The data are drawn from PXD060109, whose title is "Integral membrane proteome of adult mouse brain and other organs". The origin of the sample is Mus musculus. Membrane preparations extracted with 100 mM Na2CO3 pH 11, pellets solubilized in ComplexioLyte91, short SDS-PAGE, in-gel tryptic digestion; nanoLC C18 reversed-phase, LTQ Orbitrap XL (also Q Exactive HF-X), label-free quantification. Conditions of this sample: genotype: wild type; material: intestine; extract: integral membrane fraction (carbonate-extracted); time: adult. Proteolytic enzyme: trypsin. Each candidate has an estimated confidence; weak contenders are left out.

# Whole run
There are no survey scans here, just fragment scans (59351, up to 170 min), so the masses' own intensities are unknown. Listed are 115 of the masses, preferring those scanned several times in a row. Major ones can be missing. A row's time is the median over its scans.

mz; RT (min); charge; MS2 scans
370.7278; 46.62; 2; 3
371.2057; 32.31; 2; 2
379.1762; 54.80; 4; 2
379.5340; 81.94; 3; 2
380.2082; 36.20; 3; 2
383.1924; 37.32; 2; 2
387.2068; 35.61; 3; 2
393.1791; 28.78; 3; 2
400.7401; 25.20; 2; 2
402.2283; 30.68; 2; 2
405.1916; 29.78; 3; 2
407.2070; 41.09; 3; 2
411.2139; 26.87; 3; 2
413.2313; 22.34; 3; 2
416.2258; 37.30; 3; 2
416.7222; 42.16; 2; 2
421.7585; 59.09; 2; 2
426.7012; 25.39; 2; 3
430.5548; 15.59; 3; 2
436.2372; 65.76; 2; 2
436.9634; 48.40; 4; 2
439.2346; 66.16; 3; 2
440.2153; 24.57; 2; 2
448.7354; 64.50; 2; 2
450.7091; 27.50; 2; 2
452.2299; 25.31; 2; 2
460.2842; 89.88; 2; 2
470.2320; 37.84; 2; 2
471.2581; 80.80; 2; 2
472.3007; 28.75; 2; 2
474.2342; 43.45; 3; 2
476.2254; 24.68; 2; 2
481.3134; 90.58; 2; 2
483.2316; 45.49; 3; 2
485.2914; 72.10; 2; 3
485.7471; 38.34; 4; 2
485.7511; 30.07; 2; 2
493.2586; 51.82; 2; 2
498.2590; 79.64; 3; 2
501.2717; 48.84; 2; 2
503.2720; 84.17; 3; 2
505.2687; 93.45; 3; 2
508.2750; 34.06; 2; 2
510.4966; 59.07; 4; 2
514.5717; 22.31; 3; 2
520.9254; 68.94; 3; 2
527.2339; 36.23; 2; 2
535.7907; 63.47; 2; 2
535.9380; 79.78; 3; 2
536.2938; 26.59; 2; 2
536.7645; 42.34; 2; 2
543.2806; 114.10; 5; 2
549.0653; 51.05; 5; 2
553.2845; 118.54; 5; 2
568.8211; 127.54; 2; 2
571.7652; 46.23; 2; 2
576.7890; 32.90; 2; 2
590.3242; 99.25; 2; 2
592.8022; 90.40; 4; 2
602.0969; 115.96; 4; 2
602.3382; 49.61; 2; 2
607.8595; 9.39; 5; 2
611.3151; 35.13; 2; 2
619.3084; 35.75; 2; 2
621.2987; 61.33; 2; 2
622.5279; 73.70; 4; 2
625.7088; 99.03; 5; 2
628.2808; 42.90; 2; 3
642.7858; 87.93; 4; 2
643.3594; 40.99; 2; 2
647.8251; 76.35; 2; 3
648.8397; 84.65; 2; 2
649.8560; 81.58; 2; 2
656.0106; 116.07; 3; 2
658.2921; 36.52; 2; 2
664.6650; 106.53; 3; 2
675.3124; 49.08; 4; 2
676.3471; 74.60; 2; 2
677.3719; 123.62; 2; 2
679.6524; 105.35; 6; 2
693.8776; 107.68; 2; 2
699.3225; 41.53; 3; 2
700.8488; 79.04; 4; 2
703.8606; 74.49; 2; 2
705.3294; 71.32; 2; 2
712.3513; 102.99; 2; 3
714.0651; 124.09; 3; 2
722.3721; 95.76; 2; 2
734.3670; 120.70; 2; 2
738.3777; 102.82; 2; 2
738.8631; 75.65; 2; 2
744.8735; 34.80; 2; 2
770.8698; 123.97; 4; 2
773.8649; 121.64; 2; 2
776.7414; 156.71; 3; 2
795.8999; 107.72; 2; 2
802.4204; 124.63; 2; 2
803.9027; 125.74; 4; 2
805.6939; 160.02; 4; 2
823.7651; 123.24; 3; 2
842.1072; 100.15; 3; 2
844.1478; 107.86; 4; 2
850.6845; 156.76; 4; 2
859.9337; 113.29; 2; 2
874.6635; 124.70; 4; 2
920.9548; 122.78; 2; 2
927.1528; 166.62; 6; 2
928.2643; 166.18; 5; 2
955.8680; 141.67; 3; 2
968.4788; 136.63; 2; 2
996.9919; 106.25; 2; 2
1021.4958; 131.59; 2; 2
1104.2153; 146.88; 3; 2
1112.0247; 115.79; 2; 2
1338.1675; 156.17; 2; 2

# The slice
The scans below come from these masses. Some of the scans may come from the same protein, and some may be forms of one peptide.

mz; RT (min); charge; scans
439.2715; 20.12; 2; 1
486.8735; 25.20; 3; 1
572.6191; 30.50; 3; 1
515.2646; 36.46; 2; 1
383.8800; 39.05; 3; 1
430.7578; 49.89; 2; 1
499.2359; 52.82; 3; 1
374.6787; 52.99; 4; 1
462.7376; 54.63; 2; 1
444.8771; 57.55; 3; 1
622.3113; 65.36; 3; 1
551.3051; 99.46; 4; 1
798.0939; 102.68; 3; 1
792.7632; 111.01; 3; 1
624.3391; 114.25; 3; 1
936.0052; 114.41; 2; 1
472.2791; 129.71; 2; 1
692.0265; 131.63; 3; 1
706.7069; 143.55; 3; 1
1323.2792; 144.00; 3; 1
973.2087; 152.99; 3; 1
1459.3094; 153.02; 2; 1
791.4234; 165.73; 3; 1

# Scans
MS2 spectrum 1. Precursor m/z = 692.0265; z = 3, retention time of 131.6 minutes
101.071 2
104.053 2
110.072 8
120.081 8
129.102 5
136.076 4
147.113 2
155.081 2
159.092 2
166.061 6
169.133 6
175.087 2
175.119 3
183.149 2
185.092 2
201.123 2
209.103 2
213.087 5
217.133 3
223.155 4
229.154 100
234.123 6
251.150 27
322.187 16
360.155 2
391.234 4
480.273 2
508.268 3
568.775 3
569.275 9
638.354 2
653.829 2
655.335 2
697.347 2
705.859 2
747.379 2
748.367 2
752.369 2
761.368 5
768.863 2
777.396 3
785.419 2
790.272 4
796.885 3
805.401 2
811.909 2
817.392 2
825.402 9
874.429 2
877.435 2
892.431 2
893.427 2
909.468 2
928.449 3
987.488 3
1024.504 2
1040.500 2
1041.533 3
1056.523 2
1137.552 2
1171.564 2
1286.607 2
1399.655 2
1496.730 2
Assignments:
m/z 229.15: y2
m/z 251.15: b2
m/z 322.19: b3
m/z 508.27: b4
m/z 655.34: b5
m/z 928.45: b7
m/z 1041.53: b8
m/z 653.83: b10²⁺
m/z 697.35: b11²⁺
m/z 761.37: b12²⁺
m/z 796.89: b13²⁺
m/z 825.40: b14²⁺
m/z 752.37: b12-H2O²⁺
m/z 223.16: a2
m/z 480.27: a4
m/z 155.08: internal GP
m/z 209.10: internal HA
m/z 101.07: immonium Q
m/z 110.07: immonium H
m/z 120.08: immonium F
m/z 159.09: immonium W
Leading candidate: LHAWFSWLHQSQAGPVPL (almost certain, 99%)
Source protein: Mannosyl-oligosaccharide glucosidase (Mogs, Q80UM7)

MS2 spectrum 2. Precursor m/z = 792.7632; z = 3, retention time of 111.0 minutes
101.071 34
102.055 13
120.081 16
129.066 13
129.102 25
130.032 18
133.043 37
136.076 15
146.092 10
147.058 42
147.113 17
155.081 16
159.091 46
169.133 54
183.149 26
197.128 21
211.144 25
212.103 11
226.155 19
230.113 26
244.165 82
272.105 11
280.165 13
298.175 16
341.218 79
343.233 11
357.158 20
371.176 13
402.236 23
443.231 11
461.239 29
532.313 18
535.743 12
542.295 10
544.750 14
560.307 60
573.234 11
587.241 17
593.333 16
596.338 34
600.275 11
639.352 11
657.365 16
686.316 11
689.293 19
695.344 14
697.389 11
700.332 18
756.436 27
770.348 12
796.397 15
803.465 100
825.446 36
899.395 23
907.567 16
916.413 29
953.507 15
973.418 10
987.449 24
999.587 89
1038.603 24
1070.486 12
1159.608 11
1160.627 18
Assignments:
m/z 147.11: y1
m/z 244.17: y2
m/z 341.22: y3
m/z 596.34: y6
m/z 697.39: y7
m/z 825.45: y9
m/z 953.51: y10
m/z 907.57: b9
m/z 1038.60: b10
m/z 129.10: y1-H2O
m/z 226.16: y2-H2O
m/z 639.35: b12-H2O²⁺
m/z 212.10: internal GAT-H2O
m/z 230.11: internal GAT
m/z 101.07: immonium Q
m/z 159.09: immonium W
Leading candidate: SPKPLLTGLMWAQQGATPGTPPK (highly likely, 90%)
Source protein: Mannosyl-oligosaccharide glucosidase (Mogs, Q80UM7)

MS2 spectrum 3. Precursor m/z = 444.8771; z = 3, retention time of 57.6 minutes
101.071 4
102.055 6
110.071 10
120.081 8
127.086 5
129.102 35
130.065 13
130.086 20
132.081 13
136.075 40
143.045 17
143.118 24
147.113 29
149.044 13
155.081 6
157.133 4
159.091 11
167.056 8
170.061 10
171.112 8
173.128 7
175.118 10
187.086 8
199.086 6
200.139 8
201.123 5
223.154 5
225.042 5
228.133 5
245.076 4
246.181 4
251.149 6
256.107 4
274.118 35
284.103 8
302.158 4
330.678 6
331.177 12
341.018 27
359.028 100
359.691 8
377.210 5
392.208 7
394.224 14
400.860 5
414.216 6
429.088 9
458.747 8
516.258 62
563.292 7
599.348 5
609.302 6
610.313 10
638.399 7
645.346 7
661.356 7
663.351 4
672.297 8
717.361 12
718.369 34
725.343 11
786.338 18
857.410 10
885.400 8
Assignments:
m/z 147.11: y1
m/z 246.18: y2
m/z 394.22: y7²⁺
m/z 458.75: y8²⁺
m/z 516.26: y9²⁺
m/z 609.30: y10²⁺
m/z 129.10: y1-H2O
m/z 130.09: y1-NH3
m/z 284.10: b2-H2O
m/z 274.12: a2
m/z 102.06: immonium E
m/z 159.09: immonium W
Leading candidate: DWDEVRGDNVK (almost certain, 99%)
Source protein: Tyrosine-protein kinase Yes (Yes1, Q04736)

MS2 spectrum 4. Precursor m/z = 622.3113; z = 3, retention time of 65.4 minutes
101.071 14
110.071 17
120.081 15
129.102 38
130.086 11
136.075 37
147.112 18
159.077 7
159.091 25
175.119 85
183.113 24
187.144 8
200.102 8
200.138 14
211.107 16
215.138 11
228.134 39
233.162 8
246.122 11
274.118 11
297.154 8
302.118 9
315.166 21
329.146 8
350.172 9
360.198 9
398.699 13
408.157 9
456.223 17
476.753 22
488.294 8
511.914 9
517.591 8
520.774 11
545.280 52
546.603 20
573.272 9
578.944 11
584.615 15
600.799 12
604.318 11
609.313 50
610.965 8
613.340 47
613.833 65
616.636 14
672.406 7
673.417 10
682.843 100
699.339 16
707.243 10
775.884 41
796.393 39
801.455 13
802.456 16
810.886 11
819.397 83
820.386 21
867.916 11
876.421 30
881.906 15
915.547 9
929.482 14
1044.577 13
Assignments:
m/z 175.12: y1
m/z 699.34: y7
m/z 350.17: y7²⁺
m/z 796.39: y8
m/z 398.70: y8²⁺
m/z 476.75: y9²⁺
m/z 545.28: y10²⁺
m/z 609.31: y11²⁺
m/z 682.84: y12²⁺
m/z 775.88: y13²⁺
m/z 517.59: y13³⁺
m/z 819.40: y14²⁺
m/z 546.60: y14³⁺
m/z 876.42: y15²⁺
m/z 584.62: y15³⁺
m/z 228.13: b2
m/z 315.17: b3
m/z 456.22: y4-H2O
m/z 600.80: y11-NH3²⁺
m/z 810.89: y14-NH3²⁺
m/z 211.11: b2-NH3
m/z 297.15: b3-H2O
m/z 200.14: a2
m/z 616.64: prec-NH3³⁺
m/z 159.08: internal AS
m/z 246.12: internal SW-CO
m/z 274.12: internal SW
m/z 101.07: immonium Q
m/z 110.07: immonium H
m/z 120.08: immonium F
m/z 159.09: immonium W
Leading candidate: LNSWFQHRPPGASPDR (almost certain, 99%)
Source protein: Mannosyl-oligosaccharide glucosidase (Mogs, Q80UM7)

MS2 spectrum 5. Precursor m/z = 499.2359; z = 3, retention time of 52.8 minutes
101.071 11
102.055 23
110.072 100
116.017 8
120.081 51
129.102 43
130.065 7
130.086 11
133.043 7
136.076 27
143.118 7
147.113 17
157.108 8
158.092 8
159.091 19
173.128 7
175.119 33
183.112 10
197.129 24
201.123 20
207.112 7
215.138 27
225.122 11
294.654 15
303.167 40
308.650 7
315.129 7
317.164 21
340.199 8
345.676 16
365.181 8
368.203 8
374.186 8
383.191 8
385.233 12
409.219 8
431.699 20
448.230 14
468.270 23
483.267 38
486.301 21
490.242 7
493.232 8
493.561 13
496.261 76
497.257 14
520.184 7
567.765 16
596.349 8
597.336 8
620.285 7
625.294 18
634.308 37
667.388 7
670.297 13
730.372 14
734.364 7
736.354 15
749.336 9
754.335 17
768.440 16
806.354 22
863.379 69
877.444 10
Assignments:
m/z 175.12: y1
m/z 448.23: y3
m/z 634.31: y4
m/z 749.34: y5
m/z 806.35: y6
m/z 863.38: y7
m/z 670.30: y12²⁺
m/z 368.20: b4
m/z 496.26: b5
m/z 317.16: b6²⁺
m/z 345.68: b7²⁺
m/z 374.19: b8²⁺
m/z 431.70: b9²⁺
m/z 157.11: y1-H2O
m/z 158.09: y1-NH3
m/z 308.65: b6-NH3²⁺
m/z 365.18: b8-H2O²⁺
m/z 468.27: a5
m/z 493.23: prec-H2O³⁺
m/z 493.56: prec-NH3³⁺
m/z 101.07: immonium Q
m/z 110.07: immonium H
m/z 159.09: immonium W
Leading candidate: RPGGQHGGDWSWR (almost certain, 99%)
Source protein: Mannosyl-oligosaccharide glucosidase (Mogs, Q80UM7)
Probable co-eluting peptide: KSFPC[Carbamidomethyl]FDEPNKK (3+, m/z 499.58): y1 147.11, y4 486.30, b5 620.29, y6 730.37, y7 877.44

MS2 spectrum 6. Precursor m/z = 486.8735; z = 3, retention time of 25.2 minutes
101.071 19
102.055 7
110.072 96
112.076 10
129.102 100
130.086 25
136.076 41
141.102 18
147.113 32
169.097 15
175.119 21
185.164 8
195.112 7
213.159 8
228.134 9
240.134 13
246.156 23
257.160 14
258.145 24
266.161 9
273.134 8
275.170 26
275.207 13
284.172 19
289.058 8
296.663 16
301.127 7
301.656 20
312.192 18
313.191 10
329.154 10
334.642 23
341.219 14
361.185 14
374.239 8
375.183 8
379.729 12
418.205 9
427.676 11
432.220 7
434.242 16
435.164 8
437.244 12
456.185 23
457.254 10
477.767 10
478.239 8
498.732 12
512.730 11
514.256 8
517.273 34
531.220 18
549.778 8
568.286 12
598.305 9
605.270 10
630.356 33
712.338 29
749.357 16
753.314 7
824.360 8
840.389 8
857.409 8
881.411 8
Assignments:
m/z 147.11: y1
m/z 284.17: y2
m/z 435.16: y3
m/z 605.27: y5
m/z 301.13: b2
m/z 531.22: b4
m/z 334.64: b5²⁺
m/z 427.68: b7²⁺
m/z 456.19: b8²⁺
m/z 512.73: b9²⁺
m/z 129.10: y1-H2O
m/z 130.09: y1-NH3
m/z 266.16: y2-H2O
m/z 273.13: a2
m/z 102.06: immonium E
m/z 110.07: immonium H
m/z 136.08: immonium Y
Leading candidate: HYTEHADGLC[Trioxidation]HK (highly likely, 90%)
Source protein: Tyrosine-protein kinase Yes (Yes1, Q04736)

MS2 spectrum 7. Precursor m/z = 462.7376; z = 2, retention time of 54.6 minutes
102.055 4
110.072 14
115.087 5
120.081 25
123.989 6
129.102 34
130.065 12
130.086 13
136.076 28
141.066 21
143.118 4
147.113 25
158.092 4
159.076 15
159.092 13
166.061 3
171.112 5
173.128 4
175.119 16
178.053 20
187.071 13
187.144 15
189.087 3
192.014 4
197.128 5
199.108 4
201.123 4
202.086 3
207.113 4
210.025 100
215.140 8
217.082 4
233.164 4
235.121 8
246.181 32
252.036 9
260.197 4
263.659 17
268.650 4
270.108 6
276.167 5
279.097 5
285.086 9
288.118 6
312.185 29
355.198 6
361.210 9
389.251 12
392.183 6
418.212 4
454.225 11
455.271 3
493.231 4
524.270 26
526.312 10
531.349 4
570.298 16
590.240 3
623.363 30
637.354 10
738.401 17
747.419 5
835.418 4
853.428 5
Assignments:
m/z 175.12: y1
m/z 276.17: y2
m/z 389.25: y3
m/z 526.31: y4
m/z 263.66: y4²⁺
m/z 623.36: y5
m/z 312.19: y5²⁺
m/z 158.09: y1-NH3
m/z 454.23: prec-NH3²⁺
m/z 110.07: immonium H
m/z 159.09: immonium W
Leading candidate: WDPHLTR (almost certain, 99%)
Source protein: Mannosyl-oligosaccharide glucosidase (Mogs, Q80UM7)

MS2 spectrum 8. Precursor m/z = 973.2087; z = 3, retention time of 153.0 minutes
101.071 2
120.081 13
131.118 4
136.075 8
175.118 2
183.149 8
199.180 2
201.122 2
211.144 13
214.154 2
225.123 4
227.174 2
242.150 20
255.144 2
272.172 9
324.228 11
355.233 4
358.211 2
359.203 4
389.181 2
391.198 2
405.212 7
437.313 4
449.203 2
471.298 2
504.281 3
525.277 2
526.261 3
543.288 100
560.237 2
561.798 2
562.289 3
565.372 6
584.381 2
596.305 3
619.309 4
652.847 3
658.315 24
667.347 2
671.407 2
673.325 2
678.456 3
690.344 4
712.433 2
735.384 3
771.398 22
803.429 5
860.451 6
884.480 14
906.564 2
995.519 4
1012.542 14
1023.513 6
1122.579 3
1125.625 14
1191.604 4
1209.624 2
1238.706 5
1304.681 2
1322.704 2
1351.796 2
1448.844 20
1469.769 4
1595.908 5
Assignments:
m/z 175.12: y1
m/z 272.17: y2
m/z 359.20: y3
m/z 543.29: y5
m/z 658.32: y6
m/z 771.40: y7
m/z 884.48: y8
m/z 1012.54: y9
m/z 1125.63: y10
m/z 1238.71: y11
m/z 1351.80: y12
m/z 1448.84: y13
m/z 1595.91: y14
m/z 242.15: b2
m/z 405.21: b3
m/z 504.28: b4
m/z 619.31: b5
m/z 690.34: b6
m/z 803.43: b7
m/z 860.45: b8
m/z 1023.51: b9
m/z 1122.58: b10
m/z 1209.62: b11
m/z 1322.70: b12
m/z 1469.77: b13
m/z 255.14: y2-NH3
m/z 525.28: y5-H2O
m/z 526.26: y5-NH3
m/z 995.52: y9-NH3
m/z 225.12: b2-NH3
m/z 673.33: b6-NH3
m/z 1191.60: b11-H2O
m/z 1304.68: b12-H2O
m/z 214.15: a2
m/z 183.15: internal PL-CO
m/z 199.18: internal LL-CO
m/z 201.12: internal SL
m/z 211.14: internal PL
m/z 227.17: internal LL
m/z 324.23: internal PLL
m/z 355.23: internal LLQ
m/z 358.21: internal LFP
m/z 391.20: internal QYV
m/z 437.31: internal PLLL
m/z 449.20: internal YVDA
m/z 471.30: internal LFPL
m/z 565.37: internal PLLLQ
m/z 678.46: internal PLLLQL
m/z 101.07: immonium Q
m/z 120.08: immonium F
m/z 136.08: immonium Y
Leading candidate: LQYVDALGYVSLFPLLLQLLDPSSPR (almost certain, 99%)
Source protein: Mannosyl-oligosaccharide glucosidase (Mogs, Q80UM7)

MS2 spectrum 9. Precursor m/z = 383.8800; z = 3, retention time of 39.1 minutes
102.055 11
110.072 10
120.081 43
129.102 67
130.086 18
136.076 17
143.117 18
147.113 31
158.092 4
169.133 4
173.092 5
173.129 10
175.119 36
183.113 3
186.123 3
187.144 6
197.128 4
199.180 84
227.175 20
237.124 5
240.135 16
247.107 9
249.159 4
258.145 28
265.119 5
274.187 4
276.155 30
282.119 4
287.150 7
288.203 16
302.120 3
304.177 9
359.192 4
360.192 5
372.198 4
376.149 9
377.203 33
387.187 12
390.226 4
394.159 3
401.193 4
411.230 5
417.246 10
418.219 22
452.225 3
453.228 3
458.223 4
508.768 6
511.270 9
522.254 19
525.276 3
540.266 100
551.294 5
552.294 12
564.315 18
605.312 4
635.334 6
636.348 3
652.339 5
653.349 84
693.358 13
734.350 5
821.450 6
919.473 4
Assignments:
m/z 175.12: y1
m/z 288.20: y2
m/z 417.25: y3
m/z 564.32: y4
m/z 693.36: y5
m/z 821.45: y6
m/z 411.23: y6²⁺
m/z 511.27: y8²⁺
m/z 158.09: y1-NH3
m/z 183.11: b2-NH3
m/z 102.06: immonium E
m/z 120.08: immonium F
Leading candidate: KAEKEFELR (almost certain, 99%)
Source protein: Stromal interaction molecule 2 (Stim2, P83093)

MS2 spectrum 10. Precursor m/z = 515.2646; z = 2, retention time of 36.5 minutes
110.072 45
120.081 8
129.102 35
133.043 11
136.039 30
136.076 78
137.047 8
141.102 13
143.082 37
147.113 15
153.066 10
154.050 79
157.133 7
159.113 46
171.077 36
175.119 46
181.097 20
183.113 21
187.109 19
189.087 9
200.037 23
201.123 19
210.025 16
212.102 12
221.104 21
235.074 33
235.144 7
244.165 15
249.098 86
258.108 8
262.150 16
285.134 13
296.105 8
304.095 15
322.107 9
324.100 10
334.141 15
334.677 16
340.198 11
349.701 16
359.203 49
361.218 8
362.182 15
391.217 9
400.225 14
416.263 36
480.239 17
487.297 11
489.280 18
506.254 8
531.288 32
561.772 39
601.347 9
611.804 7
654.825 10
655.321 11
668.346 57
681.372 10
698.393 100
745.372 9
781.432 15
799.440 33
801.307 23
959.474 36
Assignments:
m/z 175.12: y1
m/z 416.26: y4
m/z 531.29: y5
m/z 668.35: y6
m/z 334.68: y6²⁺
m/z 781.43: y7
m/z 391.22: y7²⁺
m/z 249.10: b2
m/z 362.18: b3
m/z 221.10: a2
m/z 110.07: immonium H
Leading candidate: [Gln->pyro-Glu]-QHIHDGALR (almost certain, 99%)
Source protein: Mannosyl-oligosaccharide glucosidase (Mogs, Q80UM7)
Probable co-eluting peptide: SM[Oxidation]SVYC[Carbamidomethyl]TPNKPSR (3+, m/z 514.91): b2 235.07, y2 262.15, b3 322.11, y3 359.20, y4 487.30, y6 698.39, y7 799.44, y8 959.47

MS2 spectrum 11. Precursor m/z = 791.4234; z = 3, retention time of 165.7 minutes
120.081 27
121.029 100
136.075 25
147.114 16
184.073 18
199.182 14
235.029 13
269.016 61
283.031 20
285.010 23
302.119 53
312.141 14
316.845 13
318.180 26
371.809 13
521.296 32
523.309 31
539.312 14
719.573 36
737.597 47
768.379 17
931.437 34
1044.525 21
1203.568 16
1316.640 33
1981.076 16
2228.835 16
Assignments: none
Leading candidate: no confident match

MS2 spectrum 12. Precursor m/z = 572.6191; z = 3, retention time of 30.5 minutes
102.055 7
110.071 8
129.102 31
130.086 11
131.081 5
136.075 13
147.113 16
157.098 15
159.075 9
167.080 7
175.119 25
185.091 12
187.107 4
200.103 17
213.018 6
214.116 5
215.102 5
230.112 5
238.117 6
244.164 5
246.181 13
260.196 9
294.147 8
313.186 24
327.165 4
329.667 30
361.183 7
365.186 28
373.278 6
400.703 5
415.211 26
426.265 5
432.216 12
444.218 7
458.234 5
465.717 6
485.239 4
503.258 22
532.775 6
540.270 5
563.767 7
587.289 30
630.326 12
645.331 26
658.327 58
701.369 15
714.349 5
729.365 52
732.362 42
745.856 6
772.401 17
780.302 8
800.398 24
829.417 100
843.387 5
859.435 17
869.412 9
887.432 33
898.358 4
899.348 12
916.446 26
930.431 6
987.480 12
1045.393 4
Assignments:
m/z 175.12: y1
m/z 361.18: y3
m/z 432.22: y4
m/z 503.26: y5
m/z 645.33: y7
m/z 732.36: y8
m/z 829.42: y9
m/z 415.21: y9²⁺
m/z 916.45: y10
m/z 987.48: y11
m/z 587.29: b7
m/z 294.15: b7²⁺
m/z 658.33: b8
m/z 329.67: b8²⁺
m/z 729.37: b9
m/z 365.19: b9²⁺
m/z 800.40: b10
m/z 400.70: b10²⁺
m/z 887.43: b11
m/z 444.22: b11²⁺
m/z 714.35: y8-H2O
m/z 869.41: b11-H2O
m/z 701.37: a9
m/z 772.40: a10
m/z 859.44: a11
m/z 131.08: internal AS-CO
m/z 157.10: internal SP-CO
m/z 159.08: internal AS
m/z 167.08: internal SP-H2O
m/z 185.09: internal SP
m/z 200.10: internal AGA
m/z 214.12: internal AAA
m/z 230.11: internal AAS
m/z 327.17: internal AASP
m/z 102.06: immonium E
Leading candidate: RASGSAGAAASPSAAAAGER (almost certain, 99%)
Source protein: Stromal interaction molecule 2 (Stim2, P83093)

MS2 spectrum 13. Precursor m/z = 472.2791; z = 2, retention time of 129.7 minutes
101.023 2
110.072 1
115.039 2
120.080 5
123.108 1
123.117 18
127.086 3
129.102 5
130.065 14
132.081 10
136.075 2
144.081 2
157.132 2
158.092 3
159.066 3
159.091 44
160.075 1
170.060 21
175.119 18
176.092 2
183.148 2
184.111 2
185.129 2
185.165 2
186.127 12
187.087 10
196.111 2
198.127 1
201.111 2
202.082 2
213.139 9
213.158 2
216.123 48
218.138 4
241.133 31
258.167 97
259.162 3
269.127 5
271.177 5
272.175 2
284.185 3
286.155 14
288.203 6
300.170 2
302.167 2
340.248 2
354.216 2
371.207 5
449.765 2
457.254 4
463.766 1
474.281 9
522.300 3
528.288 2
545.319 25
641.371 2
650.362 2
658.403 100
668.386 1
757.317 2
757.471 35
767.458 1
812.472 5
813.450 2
Assignments:
m/z 175.12: y1
m/z 288.20: y2
m/z 474.28: y3
m/z 545.32: y4
m/z 658.40: y5
m/z 757.47: y6
m/z 286.16: b2
m/z 158.09: y1-NH3
m/z 271.18: y2-NH3
m/z 457.25: y3-NH3
m/z 528.29: y4-NH3
m/z 641.37: y5-NH3
m/z 463.77: prec-NH3²⁺
m/z 157.13: internal LA-CO
m/z 185.13: internal LA
m/z 185.17: internal VL-CO
m/z 213.16: internal VL
m/z 272.18: internal WL-CO
m/z 300.17: internal WL
m/z 371.21: internal LAW
m/z 159.09: immonium W
Leading candidate: WVLAWLR (almost certain, 99%)
Source protein: Mannosyl-oligosaccharide glucosidase (Mogs, Q80UM7)

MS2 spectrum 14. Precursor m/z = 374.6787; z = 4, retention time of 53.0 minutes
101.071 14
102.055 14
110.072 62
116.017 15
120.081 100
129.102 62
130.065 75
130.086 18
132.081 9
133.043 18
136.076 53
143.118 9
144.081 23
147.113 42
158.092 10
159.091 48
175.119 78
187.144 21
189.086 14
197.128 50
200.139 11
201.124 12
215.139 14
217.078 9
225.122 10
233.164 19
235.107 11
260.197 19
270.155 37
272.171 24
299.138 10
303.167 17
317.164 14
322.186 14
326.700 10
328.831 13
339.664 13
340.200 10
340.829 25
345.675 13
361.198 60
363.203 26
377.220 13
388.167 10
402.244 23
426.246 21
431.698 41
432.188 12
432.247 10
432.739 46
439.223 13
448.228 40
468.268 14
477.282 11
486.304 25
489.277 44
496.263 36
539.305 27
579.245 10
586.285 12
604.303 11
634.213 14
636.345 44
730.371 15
The same neutral mass as scan 5, at another charge and at about the same time. Shared peaks include that scan's b5, b6²⁺, b7²⁺, b9²⁺, y1 and y3.
Assignments:
m/z 175.12: y1
m/z 361.20: y2
m/z 448.23: y3
m/z 432.19: y7²⁺
m/z 496.26: b5
m/z 317.16: b6²⁺
m/z 345.68: b7²⁺
m/z 431.70: b9²⁺
m/z 158.09: y1-NH3
m/z 468.27: a5
m/z 101.07: immonium Q
m/z 110.07: immonium H
m/z 159.09: immonium W
Leading candidate: RPGGQHGGDWSWR (almost certain, 99%)
Source protein: Mannosyl-oligosaccharide glucosidase (Mogs, Q80UM7)

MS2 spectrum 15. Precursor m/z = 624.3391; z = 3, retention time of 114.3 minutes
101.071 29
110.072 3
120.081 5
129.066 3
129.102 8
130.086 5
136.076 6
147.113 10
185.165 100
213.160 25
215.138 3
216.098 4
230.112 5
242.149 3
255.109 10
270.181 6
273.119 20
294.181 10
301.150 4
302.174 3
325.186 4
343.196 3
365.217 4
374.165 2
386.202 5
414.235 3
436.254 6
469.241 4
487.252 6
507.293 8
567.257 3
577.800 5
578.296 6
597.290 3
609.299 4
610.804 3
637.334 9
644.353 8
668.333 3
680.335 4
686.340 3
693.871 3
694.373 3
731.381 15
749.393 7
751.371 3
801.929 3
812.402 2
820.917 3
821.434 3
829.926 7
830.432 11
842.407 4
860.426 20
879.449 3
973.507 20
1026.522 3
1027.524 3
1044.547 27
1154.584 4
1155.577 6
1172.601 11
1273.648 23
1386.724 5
Assignments:
m/z 147.11: y1
m/z 294.18: y2
m/z 365.22: y3
m/z 436.25: y4
m/z 507.29: y5
m/z 644.35: y6
m/z 731.38: y7
m/z 860.43: y8
m/z 973.51: y9
m/z 487.25: y9²⁺
m/z 1044.55: y10
m/z 1172.60: y11
m/z 1273.65: y12
m/z 637.33: y12²⁺
m/z 1386.72: y13
m/z 693.87: y13²⁺
m/z 829.93: y16²⁺
m/z 879.45: y17²⁺
m/z 213.16: b2
m/z 270.18: b3
m/z 129.10: y1-H2O
m/z 130.09: y1-NH3
m/z 842.41: y8-H2O
m/z 1026.52: y10-H2O
m/z 1027.52: y10-NH3
m/z 1154.58: y11-H2O
m/z 1155.58: y11-NH3
m/z 577.80: y11-H2O²⁺
m/z 578.30: y11-NH3²⁺
m/z 749.39: y14-NH3²⁺
m/z 820.92: y16-H2O²⁺
m/z 185.17: a2
m/z 215.14: internal LT
m/z 216.10: internal SQ
m/z 230.11: internal TQ
m/z 242.15: internal QL
m/z 255.11: internal GSQ-H2O
m/z 273.12: internal GSQ
m/z 301.15: internal TQA
m/z 325.19: internal QLT-H2O
m/z 343.20: internal QLT
m/z 386.20: internal GSQL
m/z 414.24: internal LTQA
m/z 101.07: immonium Q
m/z 110.07: immonium H
m/z 120.08: immonium F
m/z 694.37: y13²⁺ 13C
m/z 830.43: y16²⁺ 13C
Leading candidate: LVGSQLTQALESHAAAFK (almost certain, 99%)
Source protein: Mannosyl-oligosaccharide glucosidase (Mogs, Q80UM7)

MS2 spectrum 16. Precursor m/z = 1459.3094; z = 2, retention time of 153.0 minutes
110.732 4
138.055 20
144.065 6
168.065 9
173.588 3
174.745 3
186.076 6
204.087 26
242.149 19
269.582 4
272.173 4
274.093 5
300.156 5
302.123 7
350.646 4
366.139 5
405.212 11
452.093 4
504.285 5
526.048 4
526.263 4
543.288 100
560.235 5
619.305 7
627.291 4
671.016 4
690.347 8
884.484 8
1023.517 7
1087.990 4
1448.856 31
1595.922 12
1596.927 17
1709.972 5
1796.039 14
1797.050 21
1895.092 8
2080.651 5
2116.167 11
The same neutral mass as scan 8, in a different charge state and at about the same time. Shared peaks include that scan's b5, b6, b9, y2, y5, y8, y13 and y14.
Assignments:
m/z 272.17: y2
m/z 543.29: y5
m/z 884.48: y8
m/z 1448.86: y13
m/z 1595.92: y14
m/z 1796.04: y16
m/z 1895.09: y17
m/z 242.15: b2
m/z 405.21: b3
m/z 504.29: b4
m/z 619.31: b5
m/z 690.35: b6
m/z 1023.52: b9
m/z 526.26: y5-NH3
m/z 300.16: internal DAL
m/z 1596.93: y14 13C
m/z 1797.05: y16 13C
Leading candidate: LQYVDALGYVSLFPLLLQLLDPSSPR (highly likely, 90%)
Source protein: Mannosyl-oligosaccharide glucosidase (Mogs, Q80UM7)

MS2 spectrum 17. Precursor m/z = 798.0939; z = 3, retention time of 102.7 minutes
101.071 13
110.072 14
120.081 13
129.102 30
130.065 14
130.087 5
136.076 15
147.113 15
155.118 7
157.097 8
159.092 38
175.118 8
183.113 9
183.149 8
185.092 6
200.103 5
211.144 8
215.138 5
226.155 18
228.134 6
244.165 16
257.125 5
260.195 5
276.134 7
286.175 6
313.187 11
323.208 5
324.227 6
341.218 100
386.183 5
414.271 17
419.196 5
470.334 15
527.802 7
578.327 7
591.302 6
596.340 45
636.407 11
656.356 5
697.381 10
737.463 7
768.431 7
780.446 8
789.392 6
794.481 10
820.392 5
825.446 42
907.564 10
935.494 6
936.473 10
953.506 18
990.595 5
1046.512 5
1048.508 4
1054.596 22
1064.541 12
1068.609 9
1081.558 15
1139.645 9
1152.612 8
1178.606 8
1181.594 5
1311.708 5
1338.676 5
Compared with scan 2, the neutral mass is about 15.99 Da heavier. The peaks in common include that scan's b9, y1, y2, y3, y6, y7, y9 and y10. Shifted by that mass: scan 2's b10 to 1054.60.
Assignments:
m/z 147.11: y1
m/z 244.17: y2
m/z 341.22: y3
m/z 596.34: y6
m/z 697.38: y7
m/z 768.43: y8
m/z 825.45: y9
m/z 953.51: y10
m/z 1081.56: y11
m/z 1152.61: y12
m/z 1338.68: y13
m/z 185.09: b2
m/z 313.19: b3
m/z 157.10: b3²⁺
m/z 636.41: b6
m/z 737.46: b7
m/z 794.48: b8
m/z 907.56: b9
m/z 1054.60: b10
m/z 527.80: b10²⁺
m/z 1311.71: b12
m/z 656.36: b12²⁺
m/z 129.10: y1-H2O
m/z 130.09: y1-NH3
m/z 226.16: y2-H2O
m/z 323.21: y3-H2O
m/z 578.33: y6-H2O
m/z 936.47: y10-NH3
m/z 1064.54: y11-NH3
m/z 990.60: b10-CH4SO
m/z 183.15: internal PL-CO
m/z 200.10: internal AQ
m/z 211.14: internal PL
m/z 215.14: internal LT
m/z 257.13: internal QQ
m/z 324.23: internal PLL
m/z 386.18: internal WAQ
m/z 419.20: internal TGLM[Oxidation]
m/z 101.07: immonium Q
m/z 159.09: immonium W
Leading candidate: SPKPLLTGLM[Oxidation]WAQQGATPGTPPK (almost certain, 99%)
Source protein: Mannosyl-oligosaccharide glucosidase (Mogs, Q80UM7)

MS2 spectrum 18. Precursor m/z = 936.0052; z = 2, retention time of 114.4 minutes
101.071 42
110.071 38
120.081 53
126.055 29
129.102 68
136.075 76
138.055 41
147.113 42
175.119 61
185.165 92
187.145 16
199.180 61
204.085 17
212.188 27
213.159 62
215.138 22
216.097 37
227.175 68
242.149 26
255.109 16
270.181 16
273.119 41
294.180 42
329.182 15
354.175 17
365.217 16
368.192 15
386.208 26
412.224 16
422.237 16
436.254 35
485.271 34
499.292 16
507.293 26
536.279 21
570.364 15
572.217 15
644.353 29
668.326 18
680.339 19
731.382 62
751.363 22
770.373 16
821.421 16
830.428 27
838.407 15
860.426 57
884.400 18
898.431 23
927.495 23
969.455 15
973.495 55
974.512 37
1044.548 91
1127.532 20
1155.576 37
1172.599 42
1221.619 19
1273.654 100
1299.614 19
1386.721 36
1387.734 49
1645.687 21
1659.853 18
The same neutral mass as scan 15, at another charge and at about the same time. Shared peaks include scan 15's y5, y6, y7, y8, y10, y11, y12 and y13.
Assignments:
m/z 147.11: y1
m/z 294.18: y2
m/z 365.22: y3
m/z 436.25: y4
m/z 507.29: y5
m/z 644.35: y6
m/z 731.38: y7
m/z 860.43: y8
m/z 1044.55: y10
m/z 1172.60: y11
m/z 1273.65: y12
m/z 1386.72: y13
m/z 213.16: b2
m/z 270.18: b3
m/z 485.27: b5
m/z 129.10: y1-H2O
m/z 1155.58: y11-NH3
m/z 821.42: y16-NH3²⁺
m/z 185.17: a2
m/z 927.50: prec-NH3²⁺
m/z 187.15: internal LT-CO
m/z 215.14: internal LT
m/z 216.10: internal SQ
m/z 242.15: internal QL
m/z 255.11: internal GSQ-H2O
m/z 273.12: internal GSQ
m/z 329.18: internal SQL
m/z 101.07: immonium Q
m/z 110.07: immonium H
m/z 120.08: immonium F
m/z 1387.73: y13 13C
Leading candidate: LVGSQLTQALESHAAAFK (almost certain, 99%)
Source protein: Mannosyl-oligosaccharide glucosidase (Mogs, Q80UM7)

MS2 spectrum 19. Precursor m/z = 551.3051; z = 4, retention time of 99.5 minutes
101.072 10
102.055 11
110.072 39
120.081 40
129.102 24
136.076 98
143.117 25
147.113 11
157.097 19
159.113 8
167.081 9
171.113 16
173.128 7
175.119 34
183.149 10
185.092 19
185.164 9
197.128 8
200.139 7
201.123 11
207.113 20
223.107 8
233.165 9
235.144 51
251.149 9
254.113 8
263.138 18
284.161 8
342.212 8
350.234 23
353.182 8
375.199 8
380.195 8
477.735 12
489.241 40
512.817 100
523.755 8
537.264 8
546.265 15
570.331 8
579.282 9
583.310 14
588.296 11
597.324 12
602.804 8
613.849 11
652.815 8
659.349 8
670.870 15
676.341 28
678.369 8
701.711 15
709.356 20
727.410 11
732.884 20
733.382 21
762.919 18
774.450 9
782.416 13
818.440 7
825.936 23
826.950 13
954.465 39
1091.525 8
Assignments:
m/z 175.12: y1
m/z 350.23: y6²⁺
m/z 512.82: y9²⁺
m/z 342.21: y9³⁺
m/z 570.33: y10²⁺
m/z 613.85: y11²⁺
m/z 670.87: y12²⁺
m/z 727.41: y13²⁺
m/z 762.92: y14²⁺
m/z 826.95: y15²⁺
m/z 597.32: y16³⁺
m/z 701.71: y19³⁺
m/z 171.11: b2
m/z 678.37: b6
m/z 375.20: b7²⁺
m/z 818.44: y15-NH3²⁺
m/z 143.12: a2
m/z 380.20: internal EIH
m/z 101.07: immonium Q
m/z 102.06: immonium E
m/z 110.07: immonium H
Leading candidate: VAEIHQALNSDPIDLAALRR (almost certain, 99%)
Source protein: TBC1 domain family member 20 (Tbc1d20, Q9D9I4)

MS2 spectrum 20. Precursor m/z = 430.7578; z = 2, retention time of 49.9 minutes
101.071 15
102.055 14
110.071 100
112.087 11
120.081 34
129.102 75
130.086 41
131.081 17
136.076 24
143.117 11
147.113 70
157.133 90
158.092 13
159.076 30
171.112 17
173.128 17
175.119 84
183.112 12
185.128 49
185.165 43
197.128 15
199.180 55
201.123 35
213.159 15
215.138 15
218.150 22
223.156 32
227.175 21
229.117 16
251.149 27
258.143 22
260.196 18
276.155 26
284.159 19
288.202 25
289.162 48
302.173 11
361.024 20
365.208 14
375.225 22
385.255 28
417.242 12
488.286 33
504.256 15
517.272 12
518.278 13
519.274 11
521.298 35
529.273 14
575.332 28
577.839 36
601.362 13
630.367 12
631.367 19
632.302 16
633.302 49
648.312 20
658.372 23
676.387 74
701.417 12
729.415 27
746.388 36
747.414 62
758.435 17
Assignments:
m/z 147.11: y1
m/z 276.16: y2
m/z 375.23: y3
m/z 676.39: y6
m/z 185.13: b2
m/z 129.10: y1-H2O
m/z 130.09: y1-NH3
m/z 258.14: y2-H2O
m/z 658.37: y6-H2O
m/z 729.42: y7-H2O
m/z 365.21: y7-H2O²⁺
m/z 157.13: a2
m/z 284.16: internal TSL-H2O
m/z 302.17: internal TSL
m/z 102.06: immonium E
Leading candidate: LATSLVEK (almost certain, 99%)
Source protein: TBC1 domain family member 20 (Tbc1d20, Q9D9I4)

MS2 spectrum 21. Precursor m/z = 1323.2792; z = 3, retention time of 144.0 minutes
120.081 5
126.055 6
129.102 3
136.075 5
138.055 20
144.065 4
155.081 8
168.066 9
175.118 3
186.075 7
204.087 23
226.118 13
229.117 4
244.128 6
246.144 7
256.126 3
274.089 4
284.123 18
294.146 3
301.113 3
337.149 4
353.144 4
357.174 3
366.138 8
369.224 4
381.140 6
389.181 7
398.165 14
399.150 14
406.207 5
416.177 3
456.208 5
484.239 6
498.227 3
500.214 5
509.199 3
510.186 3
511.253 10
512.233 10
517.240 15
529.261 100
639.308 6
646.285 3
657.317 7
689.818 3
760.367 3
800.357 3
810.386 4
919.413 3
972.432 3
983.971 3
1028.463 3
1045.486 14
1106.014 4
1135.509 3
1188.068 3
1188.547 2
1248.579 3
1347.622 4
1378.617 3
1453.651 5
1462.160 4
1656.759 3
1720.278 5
Assignments:
m/z 246.14: y2
m/z 529.26: y5
m/z 657.32: y6
m/z 1045.49: y9
m/z 244.13: b2
m/z 456.21: b4
m/z 1378.62: b11
m/z 689.82: b11²⁺
m/z 810.39: b13²⁺
m/z 983.97: b16²⁺
m/z 1106.01: b18²⁺
m/z 1462.16: b24²⁺
m/z 1720.28: b28²⁺
m/z 229.12: y2-NH3
m/z 357.17: y3-H2O
m/z 511.25: y5-H2O
m/z 512.23: y5-NH3
m/z 639.31: y6-H2O
m/z 1028.46: y9-NH3
m/z 226.12: b2-H2O
m/z 284.12: b5-H2O²⁺
m/z 1453.65: b24-NH3²⁺
m/z 155.08: internal PG
m/z 301.11: internal GEN
m/z 389.18: internal PQY
m/z 398.17: internal PGEN
m/z 498.23: internal PDER
m/z 517.24: internal PQYQ
m/z 120.08: immonium F
m/z 136.08: immonium Y
Leading candidate: KDPDERPTFEYIQSFLEDYFTATEPQYQPGENL (highly likely, 90%)
Source protein: Tyrosine-protein kinase Yes (Yes1, Q04736)

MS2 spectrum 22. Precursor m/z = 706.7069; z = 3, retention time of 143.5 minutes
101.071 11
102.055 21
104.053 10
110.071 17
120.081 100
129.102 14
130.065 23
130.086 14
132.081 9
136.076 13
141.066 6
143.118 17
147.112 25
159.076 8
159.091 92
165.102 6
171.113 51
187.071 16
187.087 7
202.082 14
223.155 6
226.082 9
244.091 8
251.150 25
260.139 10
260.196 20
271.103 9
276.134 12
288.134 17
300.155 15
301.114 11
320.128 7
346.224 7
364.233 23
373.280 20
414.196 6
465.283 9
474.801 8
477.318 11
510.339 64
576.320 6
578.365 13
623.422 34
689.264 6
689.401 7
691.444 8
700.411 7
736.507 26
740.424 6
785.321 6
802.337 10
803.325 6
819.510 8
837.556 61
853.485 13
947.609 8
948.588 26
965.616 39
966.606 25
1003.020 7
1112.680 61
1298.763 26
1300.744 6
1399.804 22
Assignments:
m/z 147.11: y1
m/z 260.20: y2
m/z 373.28: y3
m/z 510.34: y4
m/z 623.42: y5
m/z 736.51: y6
m/z 837.56: y7
m/z 965.62: y8
m/z 1112.68: y9
m/z 1298.76: y10
m/z 1399.80: y11
m/z 700.41: y11²⁺
m/z 1003.02: y17²⁺
m/z 171.11: b2
m/z 300.16: b3
m/z 414.20: b4
m/z 129.10: y1-H2O
m/z 130.09: y1-NH3
m/z 947.61: y8-H2O
m/z 948.59: y8-NH3
m/z 474.80: y8-NH3²⁺
m/z 802.34: b8-H2O
m/z 803.33: b8-NH3
m/z 143.12: a2
m/z 159.08: internal GE-CO
m/z 187.07: internal GE
m/z 202.08: internal NS
m/z 223.16: internal IH-CO
m/z 226.08: internal EN-H2O
m/z 244.09: internal EN
m/z 251.15: internal IH
m/z 260.14: internal TW-CO
m/z 276.13: internal FQ
m/z 288.13: internal TW
m/z 301.11: internal GEN
m/z 320.13: internal SMT
m/z 364.23: internal LIH
m/z 465.28: internal TLIH
m/z 477.32: internal LIHL
m/z 101.07: immonium Q
m/z 102.06: immonium E
m/z 104.05: immonium M
m/z 110.07: immonium H
m/z 120.08: immonium F
m/z 159.09: immonium W
Leading candidate: LGENSSMTWFQTLIHLLK (almost certain, 99%)
Source protein: Proton-coupled amino acid transporter 1 (Slc36a1, Q8K4D3)

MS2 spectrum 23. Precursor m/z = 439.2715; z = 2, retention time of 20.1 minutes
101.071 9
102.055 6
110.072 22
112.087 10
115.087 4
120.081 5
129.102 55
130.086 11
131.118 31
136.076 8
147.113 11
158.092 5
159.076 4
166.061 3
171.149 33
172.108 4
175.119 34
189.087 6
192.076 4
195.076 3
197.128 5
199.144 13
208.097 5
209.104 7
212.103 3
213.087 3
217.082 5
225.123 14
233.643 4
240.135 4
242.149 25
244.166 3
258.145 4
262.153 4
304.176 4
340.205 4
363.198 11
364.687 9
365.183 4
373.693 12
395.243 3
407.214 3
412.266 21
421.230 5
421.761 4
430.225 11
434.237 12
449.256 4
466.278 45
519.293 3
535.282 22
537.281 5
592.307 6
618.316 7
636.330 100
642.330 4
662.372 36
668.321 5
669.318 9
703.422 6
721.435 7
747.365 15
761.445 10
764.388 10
Assignments:
m/z 175.12: y1
m/z 466.28: y4
m/z 233.64: y4²⁺
m/z 340.21: y6²⁺
m/z 199.14: b2
m/z 412.27: b4
m/z 703.42: b7
m/z 158.09: y1-NH3
m/z 449.26: y4-NH3
m/z 662.37: y6-NH3
m/z 761.45: y7-NH3
m/z 395.24: b4-NH3
m/z 171.15: a2
m/z 112.09: immonium R-NH3
Leading candidate: VVGRPPPR (more likely than not, 80%)
Source protein: Mannosyl-oligosaccharide glucosidase (Mogs, Q80UM7), if the peptide is right

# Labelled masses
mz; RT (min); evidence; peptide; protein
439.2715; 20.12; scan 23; VVGRPPPR (uncertain); Mogs, if the peptide is right
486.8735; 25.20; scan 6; HYTEHADGLC[Trioxidation]HK; Yes1
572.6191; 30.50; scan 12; RASGSAGAAASPSAAAAGER; Stim2
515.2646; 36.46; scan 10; [Gln->pyro-Glu]-QHIHDGALR; Mogs
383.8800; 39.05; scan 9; KAEKEFELR; Stim2
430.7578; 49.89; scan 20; LATSLVEK; Tbc1d20
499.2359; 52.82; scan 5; RPGGQHGGDWSWR; Mogs
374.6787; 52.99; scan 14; RPGGQHGGDWSWR; Mogs
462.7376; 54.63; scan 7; WDPHLTR; Mogs
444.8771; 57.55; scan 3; DWDEVRGDNVK; Yes1
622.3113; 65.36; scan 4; LNSWFQHRPPGASPDR; Mogs
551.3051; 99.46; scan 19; VAEIHQALNSDPIDLAALRR; Tbc1d20
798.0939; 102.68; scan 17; SPKPLLTGLM[Oxidation]WAQQGATPGTPPK; Mogs
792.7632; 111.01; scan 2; SPKPLLTGLMWAQQGATPGTPPK; Mogs
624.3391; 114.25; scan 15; LVGSQLTQALESHAAAFK; Mogs
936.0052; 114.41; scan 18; LVGSQLTQALESHAAAFK; Mogs
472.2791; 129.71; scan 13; WVLAWLR; Mogs
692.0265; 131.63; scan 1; LHAWFSWLHQSQAGPVPL; Mogs
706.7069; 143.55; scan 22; LGENSSMTWFQTLIHLLK; Slc36a1
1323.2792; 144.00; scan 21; KDPDERPTFEYIQSFLEDYFTATEPQYQPGENL; Yes1
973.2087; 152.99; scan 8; LQYVDALGYVSLFPLLLQLLDPSSPR; Mogs
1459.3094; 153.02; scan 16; LQYVDALGYVSLFPLLLQLLDPSSPR; Mogs
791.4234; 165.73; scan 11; unknown; -

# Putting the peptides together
- Scans 1, 2, 4, 5, 7, 8, 10, 13, 14, 15, 16, 17 and 18: 9 peptides of Mannosyl-oligosaccharide glucosidase (Mogs, Q80UM7). These scans cover residues 59-65, 109-131, 158-166, 174-186, 280-295, 349-366, 459-465, 538-555 and 680-705 of its 834 residues. Scan 23 may belong here too.
- Scans 3, 6 and 21: 3 peptides of Tyrosine-protein kinase Yes (Yes1, Q04736). These scans cover residues 198-208, 237-248 and 509-541 of its 541 residues.
- Scans 9 and 12: 2 peptides of Stromal interaction molecule 2 (Stim2, P83093). These scans cover residues 26-45 and 334-342 of its 746 residues.
- Scans 19 and 20: 2 peptides of TBC1 domain family member 20 (Tbc1d20, Q9D9I4). These scans cover residues 32-51 and 160-167 of its 402 residues.